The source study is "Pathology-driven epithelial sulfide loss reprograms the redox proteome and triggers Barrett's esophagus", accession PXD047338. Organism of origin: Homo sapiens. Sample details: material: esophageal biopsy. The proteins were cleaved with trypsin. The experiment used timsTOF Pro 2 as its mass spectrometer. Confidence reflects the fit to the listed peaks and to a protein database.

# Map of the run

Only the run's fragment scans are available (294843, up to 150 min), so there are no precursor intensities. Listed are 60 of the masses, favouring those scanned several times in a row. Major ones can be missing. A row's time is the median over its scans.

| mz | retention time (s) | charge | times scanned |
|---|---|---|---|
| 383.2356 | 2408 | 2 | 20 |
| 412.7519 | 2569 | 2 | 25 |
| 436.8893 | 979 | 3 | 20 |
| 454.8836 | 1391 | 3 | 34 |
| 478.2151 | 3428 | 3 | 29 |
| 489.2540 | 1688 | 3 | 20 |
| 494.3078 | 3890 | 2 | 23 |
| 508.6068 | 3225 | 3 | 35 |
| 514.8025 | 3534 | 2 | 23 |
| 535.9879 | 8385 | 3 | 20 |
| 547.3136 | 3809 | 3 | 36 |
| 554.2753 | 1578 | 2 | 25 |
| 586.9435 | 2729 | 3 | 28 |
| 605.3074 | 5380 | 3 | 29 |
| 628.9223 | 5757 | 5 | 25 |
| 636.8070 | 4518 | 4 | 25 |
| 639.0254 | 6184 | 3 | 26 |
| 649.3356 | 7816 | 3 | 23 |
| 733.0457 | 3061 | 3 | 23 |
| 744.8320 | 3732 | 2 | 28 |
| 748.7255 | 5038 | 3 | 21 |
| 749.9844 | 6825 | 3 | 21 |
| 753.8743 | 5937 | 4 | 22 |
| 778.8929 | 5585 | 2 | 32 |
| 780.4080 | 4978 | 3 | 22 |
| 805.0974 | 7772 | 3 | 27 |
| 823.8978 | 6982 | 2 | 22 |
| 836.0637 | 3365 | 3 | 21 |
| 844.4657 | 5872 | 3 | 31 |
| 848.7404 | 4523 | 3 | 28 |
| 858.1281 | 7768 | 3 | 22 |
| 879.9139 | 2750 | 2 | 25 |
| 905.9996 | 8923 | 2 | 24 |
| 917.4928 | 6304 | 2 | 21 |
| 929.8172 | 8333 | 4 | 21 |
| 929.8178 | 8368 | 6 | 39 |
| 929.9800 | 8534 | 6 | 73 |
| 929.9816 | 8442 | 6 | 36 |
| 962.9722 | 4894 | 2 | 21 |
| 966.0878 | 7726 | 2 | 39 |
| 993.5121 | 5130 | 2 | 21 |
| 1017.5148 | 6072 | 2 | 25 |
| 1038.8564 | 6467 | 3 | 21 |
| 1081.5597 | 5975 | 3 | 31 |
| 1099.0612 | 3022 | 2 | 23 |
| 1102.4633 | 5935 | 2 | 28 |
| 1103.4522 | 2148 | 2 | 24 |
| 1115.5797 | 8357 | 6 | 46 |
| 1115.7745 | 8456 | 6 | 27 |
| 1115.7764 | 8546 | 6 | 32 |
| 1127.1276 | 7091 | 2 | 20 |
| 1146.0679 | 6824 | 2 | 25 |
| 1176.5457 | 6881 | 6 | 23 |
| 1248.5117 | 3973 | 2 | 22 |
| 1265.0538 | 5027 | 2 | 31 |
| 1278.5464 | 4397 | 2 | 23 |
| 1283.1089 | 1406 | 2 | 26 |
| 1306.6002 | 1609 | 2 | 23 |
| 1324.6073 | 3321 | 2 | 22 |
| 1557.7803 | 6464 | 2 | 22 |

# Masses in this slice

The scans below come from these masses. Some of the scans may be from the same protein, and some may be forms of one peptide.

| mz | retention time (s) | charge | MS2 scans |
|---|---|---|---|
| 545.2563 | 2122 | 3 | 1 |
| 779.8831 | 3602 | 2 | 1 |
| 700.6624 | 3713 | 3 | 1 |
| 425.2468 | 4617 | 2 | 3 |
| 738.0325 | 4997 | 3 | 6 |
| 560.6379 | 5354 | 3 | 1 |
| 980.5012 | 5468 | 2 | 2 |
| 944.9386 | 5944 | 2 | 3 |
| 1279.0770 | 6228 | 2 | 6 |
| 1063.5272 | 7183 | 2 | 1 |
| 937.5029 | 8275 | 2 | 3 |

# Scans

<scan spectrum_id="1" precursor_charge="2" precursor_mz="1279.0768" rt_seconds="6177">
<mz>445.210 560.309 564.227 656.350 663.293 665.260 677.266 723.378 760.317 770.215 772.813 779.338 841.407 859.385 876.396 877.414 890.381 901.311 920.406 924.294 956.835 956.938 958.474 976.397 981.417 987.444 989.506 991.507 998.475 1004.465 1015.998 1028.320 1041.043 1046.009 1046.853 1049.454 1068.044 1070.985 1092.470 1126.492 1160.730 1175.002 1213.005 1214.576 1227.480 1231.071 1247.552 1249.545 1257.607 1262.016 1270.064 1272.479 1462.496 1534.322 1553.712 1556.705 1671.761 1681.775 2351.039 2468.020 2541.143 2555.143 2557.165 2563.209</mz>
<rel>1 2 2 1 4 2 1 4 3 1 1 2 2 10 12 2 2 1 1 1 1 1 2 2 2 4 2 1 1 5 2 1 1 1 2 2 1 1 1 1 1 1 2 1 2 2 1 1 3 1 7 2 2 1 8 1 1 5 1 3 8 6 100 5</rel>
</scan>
Matched peaks:
560.309: y5
564.227: b5
663.293: b6
723.378: y6
760.317: b7-NH3
859.385: b8-NH3
876.396: b8
987.444: b9-NH3
1004.465: b9
1270.064: prec-H2O 2+
1553.712: y13
1681.775: y14
2557.165: prec
First choice: DGDYIVNVQPIDDGWM(ox)YGTVQR (0.90)
From: Isoform 2 of Nebulette (NEBL, O76041-2) (or a close relative)

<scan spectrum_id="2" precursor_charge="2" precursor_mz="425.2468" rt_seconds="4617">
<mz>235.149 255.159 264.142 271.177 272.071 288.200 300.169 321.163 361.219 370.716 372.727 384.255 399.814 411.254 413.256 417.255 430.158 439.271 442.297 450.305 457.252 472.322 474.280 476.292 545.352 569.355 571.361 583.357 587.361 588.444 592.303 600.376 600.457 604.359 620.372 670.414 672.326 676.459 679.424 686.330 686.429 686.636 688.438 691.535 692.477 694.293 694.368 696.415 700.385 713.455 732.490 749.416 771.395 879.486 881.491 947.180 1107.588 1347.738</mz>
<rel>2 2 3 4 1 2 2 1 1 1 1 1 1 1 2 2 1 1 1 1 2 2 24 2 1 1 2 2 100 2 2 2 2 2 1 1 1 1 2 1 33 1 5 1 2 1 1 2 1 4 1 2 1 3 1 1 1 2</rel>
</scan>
Matched peaks:
271.177: y2-NH3
288.200: y2
472.322: y4
587.361: y5
686.429: y6
First choice: YVDIALR (0.50) / none of these (0.50)
From: N-acetyltransferase 8B (NAT8B, Q9UHF3), if the peptide is right

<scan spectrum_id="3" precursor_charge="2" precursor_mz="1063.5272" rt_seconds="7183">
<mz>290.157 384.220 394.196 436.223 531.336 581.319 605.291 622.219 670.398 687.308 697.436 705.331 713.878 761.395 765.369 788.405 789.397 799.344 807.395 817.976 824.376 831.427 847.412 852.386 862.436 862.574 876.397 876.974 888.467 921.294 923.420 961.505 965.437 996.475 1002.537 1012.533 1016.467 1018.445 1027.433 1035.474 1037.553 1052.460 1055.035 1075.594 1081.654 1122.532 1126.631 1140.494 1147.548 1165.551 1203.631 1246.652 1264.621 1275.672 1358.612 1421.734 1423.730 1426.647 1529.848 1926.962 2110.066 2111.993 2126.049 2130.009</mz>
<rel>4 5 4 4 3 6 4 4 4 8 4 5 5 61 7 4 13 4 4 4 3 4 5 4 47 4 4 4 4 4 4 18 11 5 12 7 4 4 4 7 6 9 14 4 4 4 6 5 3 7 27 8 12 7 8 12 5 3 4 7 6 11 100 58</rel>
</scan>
Matched peaks:
687.308: b7-H2O
761.395: y6
852.386: b8
862.436: y7
923.420: b9
961.505: y8
1052.460: b10
1147.548: b11-H2O
1165.551: b11
1203.631: y10
1264.621: b12
1421.734: y12
2126.049: prec
First choice: SIAANM(ox)TFAEIVTPFNIDR (0.90)
From: DNA-directed RNA polymerase II subunit RPB1 (POLR2A, P24928)

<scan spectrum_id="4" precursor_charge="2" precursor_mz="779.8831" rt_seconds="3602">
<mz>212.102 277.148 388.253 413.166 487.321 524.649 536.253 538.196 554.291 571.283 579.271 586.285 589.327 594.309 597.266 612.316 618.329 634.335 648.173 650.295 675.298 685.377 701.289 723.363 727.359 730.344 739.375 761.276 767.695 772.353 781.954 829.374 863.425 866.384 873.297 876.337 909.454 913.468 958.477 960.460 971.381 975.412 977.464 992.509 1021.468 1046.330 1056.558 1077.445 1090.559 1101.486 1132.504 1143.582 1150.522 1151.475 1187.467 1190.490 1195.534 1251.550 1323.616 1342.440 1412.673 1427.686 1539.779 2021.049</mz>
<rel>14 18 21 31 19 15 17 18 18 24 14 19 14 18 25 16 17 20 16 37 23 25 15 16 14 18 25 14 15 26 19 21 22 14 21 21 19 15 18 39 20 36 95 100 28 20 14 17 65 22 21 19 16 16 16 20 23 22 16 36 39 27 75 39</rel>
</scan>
Matched peaks:
388.253: y3
487.321: y4
863.425: y7
913.468: y8-CH4SO
977.464: y8
1090.559: y9
1323.616: y11-NH3
First choice: FASYINNDM(ox)VLQK (0.99)
From: Sialate O-acetylesterase (SIAE, Q9HAT2)

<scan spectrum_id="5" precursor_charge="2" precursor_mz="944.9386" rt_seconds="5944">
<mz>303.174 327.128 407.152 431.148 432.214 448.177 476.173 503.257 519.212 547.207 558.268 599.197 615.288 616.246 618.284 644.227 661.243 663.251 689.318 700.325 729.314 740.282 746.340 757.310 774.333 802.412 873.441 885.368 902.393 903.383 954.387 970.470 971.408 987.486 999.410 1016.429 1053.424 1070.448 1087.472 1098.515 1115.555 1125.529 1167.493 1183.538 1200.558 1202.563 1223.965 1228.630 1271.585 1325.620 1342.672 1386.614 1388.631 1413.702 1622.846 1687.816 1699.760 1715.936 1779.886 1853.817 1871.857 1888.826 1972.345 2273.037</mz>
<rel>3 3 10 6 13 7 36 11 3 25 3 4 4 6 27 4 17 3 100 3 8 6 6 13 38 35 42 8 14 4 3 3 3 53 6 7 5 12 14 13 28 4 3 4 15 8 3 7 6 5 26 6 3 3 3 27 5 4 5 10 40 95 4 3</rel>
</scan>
Matched peaks:
547.207: b5
615.288: y5-NH3
644.227: b6-NH3
661.243: b6
757.310: b7-NH3
774.333: b7
885.368: b8-NH3
902.393: b8
970.470: y8-NH3
987.486: y8
1098.515: y9-NH3
1115.555: y9
1228.630: y10
1342.672: y11
First choice: SDNETNLQQQVVWGN(deam)R (0.50) / none of these (0.50)
From: C-myc promoter-binding protein (DENND4A, Q7Z401), if the peptide is right

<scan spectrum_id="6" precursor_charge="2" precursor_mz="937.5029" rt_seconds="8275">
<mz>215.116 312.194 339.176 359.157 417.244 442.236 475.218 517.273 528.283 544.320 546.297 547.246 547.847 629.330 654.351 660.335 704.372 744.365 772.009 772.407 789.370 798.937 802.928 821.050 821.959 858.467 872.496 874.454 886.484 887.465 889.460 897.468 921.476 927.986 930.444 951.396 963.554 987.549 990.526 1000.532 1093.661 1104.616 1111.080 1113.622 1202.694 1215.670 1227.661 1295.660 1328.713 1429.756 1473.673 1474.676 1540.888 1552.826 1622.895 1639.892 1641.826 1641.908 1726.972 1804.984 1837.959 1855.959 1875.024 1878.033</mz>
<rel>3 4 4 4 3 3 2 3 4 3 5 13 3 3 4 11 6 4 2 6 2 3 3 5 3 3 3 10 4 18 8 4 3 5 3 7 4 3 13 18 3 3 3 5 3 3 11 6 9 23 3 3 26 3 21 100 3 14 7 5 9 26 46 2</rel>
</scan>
Matched peaks:
215.116: y2-NH3
528.283: b5-H2O
546.297: b5
547.246: y5
629.330: b6-H2O
660.335: y6
744.365: b7-NH3
874.454: b8
887.465: y8
987.549: b9
1000.532: y9
1113.622: y10
1227.661: y11
1328.713: y12
1429.756: y13
1622.895: y15-NH3
1639.892: y15
First choice: FSPLTTNLINLLAEN(deam)GR (0.90)
From: ATP synthase peripheral stalk subunit OSCP, mitochondrial (ATP5PO, P48047)

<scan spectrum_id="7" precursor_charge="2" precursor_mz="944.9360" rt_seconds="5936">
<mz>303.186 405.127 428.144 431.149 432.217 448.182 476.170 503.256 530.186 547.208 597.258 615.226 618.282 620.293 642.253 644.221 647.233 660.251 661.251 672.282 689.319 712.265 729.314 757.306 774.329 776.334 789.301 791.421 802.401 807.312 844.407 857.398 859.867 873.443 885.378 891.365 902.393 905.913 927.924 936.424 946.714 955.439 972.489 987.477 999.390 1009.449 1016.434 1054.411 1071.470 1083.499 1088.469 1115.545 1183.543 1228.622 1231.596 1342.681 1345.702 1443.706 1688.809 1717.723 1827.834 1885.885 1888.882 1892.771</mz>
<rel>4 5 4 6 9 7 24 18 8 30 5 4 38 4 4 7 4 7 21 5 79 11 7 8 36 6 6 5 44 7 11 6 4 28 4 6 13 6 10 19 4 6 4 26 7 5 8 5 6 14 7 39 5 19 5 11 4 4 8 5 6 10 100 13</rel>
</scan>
Matched peaks: no assignments
First choice: none found

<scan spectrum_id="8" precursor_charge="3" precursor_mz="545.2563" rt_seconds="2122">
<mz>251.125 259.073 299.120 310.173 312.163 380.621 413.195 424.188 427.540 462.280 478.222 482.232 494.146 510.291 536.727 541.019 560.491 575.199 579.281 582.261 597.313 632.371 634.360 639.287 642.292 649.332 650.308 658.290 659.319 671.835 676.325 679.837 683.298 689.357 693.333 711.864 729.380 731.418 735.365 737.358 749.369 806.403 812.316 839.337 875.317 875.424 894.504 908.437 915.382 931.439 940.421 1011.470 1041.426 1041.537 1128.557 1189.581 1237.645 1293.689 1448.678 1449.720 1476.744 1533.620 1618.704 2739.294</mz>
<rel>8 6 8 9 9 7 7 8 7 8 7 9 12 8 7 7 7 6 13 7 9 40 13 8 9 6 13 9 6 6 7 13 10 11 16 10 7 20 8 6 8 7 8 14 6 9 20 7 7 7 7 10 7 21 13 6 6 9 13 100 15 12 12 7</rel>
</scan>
Matched peaks:
259.073: b2-H2O
632.371: y5
735.365: y12-NH3 2+
894.504: y7
1041.537: y8
1128.557: y9
First choice: M(ox)ETQSM(ox)YVSELKR (0.90)
From: TNF receptor-associated factor 6 (TRAF6, Q9Y4K3)

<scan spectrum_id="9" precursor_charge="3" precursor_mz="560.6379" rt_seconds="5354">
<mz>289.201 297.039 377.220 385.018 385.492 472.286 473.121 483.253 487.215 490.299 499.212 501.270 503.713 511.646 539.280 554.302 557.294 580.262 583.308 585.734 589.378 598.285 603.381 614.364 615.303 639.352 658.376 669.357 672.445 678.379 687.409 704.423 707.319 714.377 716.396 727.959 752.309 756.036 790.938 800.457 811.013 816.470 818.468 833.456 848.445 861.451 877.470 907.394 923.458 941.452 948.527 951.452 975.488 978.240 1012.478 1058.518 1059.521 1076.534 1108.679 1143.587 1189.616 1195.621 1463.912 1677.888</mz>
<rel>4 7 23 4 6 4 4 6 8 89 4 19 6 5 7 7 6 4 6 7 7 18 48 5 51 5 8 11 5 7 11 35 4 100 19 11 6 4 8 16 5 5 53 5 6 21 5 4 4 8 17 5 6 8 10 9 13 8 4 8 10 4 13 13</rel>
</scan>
Matched peaks: no assignments
First choice: unassigned
Some peaks fit a peptide that may have been co-isolated: KGTDVNVFNTILTTR, 3+, precursor 560.30. Ions: y4 490.299, b5 501.270, y5 603.381, b7 714.377, y7 818.468, b8 861.451, b9 975.488, b10 1076.534, b11 1189.616

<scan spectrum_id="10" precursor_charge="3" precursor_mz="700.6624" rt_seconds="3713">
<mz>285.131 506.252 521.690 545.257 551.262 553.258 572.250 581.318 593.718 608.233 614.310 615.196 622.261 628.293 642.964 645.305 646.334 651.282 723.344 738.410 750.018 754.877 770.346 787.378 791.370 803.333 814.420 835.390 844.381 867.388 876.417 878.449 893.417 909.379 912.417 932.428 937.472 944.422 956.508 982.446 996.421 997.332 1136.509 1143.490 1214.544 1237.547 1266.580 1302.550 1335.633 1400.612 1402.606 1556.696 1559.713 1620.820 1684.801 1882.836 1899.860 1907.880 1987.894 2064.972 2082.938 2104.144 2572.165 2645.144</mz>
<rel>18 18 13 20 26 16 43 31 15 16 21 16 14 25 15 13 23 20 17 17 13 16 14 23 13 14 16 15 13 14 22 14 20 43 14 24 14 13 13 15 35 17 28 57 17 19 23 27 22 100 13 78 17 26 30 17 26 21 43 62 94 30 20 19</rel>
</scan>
Matched peaks:
572.250: y9 2+
581.318: y5-CH4SO
628.293: y5-NH3
645.305: y5
651.282: y11 2+
770.346: y14-NH3 2+
893.417: y16 2+
909.379: y7
932.428: y8-CH4SO
996.421: y8
1143.490: y9
1214.544: y10
1400.612: y12
1556.696: y14
1684.801: y15
1882.836: y17-NH3
1899.860: y17
1907.880: b18-H2O
First choice: LSNTQGVVSAFSTM(diox)M(ox)SVHR (0.85) / none of these (0.15)
From: ATP synthase peripheral stalk subunit OSCP, mitochondrial (ATP5PO, P48047)

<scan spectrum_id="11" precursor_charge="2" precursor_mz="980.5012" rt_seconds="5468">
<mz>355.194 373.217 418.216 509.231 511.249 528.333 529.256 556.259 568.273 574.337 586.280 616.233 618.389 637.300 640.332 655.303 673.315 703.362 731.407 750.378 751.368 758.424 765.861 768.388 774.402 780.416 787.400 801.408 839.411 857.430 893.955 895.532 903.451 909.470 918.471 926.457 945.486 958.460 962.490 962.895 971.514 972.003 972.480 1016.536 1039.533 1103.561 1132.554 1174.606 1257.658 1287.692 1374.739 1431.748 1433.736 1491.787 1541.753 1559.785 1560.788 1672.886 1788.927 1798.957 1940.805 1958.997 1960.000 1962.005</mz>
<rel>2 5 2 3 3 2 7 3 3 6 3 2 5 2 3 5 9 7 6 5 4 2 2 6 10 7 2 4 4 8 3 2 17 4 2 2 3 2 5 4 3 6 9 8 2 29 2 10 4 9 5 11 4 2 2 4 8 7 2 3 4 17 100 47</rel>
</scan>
Matched peaks:
511.249: b5-H2O
529.256: b5
568.273: b6-H2O
574.337: y5
586.280: b6
655.303: b7-H2O
673.315: b7
703.362: y6
768.388: b8-H2O
774.402: y7
780.416: y15 2+
839.411: b9-H2O
857.430: b9
903.451: y8
926.457: b10-H2O
971.514: prec-H2O 2+
972.003: prec-NH3 2+
1016.536: y9
1039.533: b11-H2O
1103.561: y10
1174.606: y11
1287.692: y12
1374.739: y13
1431.748: y14
1559.785: y15
1672.886: y16
1960.000: prec
First choice: ESAIQGSLASLEAEQASIR (0.99)
From: FYVE and coiled-coil domain-containing protein 1 (FYCO1, Q9BQS8)

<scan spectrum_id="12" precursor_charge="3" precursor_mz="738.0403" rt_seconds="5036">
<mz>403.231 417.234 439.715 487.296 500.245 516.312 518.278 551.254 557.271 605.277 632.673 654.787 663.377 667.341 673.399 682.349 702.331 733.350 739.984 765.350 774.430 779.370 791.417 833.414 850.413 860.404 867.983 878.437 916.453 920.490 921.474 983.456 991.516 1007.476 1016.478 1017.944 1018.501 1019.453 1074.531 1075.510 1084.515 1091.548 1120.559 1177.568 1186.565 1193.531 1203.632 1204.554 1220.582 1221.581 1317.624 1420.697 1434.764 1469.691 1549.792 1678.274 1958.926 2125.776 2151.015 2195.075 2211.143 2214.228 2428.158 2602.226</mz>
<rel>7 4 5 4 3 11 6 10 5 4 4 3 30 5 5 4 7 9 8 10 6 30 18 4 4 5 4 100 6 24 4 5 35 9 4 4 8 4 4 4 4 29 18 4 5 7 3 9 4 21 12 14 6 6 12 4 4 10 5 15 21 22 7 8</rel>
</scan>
Matched peaks:
403.231: y4
439.715: b8 2+
516.312: y5
551.254: b5
663.377: y6
667.341: y12 2+
702.331: b13-NH3 2+
779.370: b7
878.437: b8
920.490: y8
991.516: b9
1074.531: y10-NH3
1091.548: y10
1120.559: b10
1177.568: b11
1220.582: y11
1221.581: y11 13C
1420.697: b13
First choice: LGEHNIDVLEGNEQFINAAK as its M+1 isotope (0.90)
From: Trypsin (P00761, Sus scrofa), a common contaminant

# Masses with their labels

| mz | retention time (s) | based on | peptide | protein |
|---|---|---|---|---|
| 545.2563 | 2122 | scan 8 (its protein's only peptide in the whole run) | M(ox)ETQSM(ox)YVSELKR | TRAF6 (rests on one peptide) |
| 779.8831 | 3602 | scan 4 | FASYINNDM(ox)VLQK | SIAE |
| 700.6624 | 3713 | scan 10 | LSNTQGVVSAFSTM(diox)M(ox)SVHR | ATP5PO |
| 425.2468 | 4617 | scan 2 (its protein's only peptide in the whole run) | YVDIALR (uncertain) | NAT8B, if the peptide is right (rests on one peptide) |
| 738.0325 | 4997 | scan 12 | LGEHNIDVLEGNEQFINAAK as its M+1 isotope | Trypsin (P00761) of Sus scrofa, a contaminant |
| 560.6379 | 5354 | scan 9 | unknown | - |
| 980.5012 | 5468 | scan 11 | ESAIQGSLASLEAEQASIR | FYCO1 |
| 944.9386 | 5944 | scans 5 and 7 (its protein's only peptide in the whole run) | SDNETNLQQQVVWGN(deam)R (only a guess) | DENND4A, if the peptide is right (rests on one peptide) |
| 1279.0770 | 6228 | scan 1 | DGDYIVNVQPIDDGWM(ox)YGTVQR | NEBL (or a close relative) |
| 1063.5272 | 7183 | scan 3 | SIAANM(ox)TFAEIVTPFNIDR | POLR2A |
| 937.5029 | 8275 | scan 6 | FSPLTTNLINLLAEN(deam)GR | ATP5PO |

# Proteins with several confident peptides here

- Scans 6 and 10: 2 peptides of ATP synthase peripheral stalk subunit OSCP, mitochondrial (ATP5PO, P48047). These scans cover residues 101-136 of its 213 residues.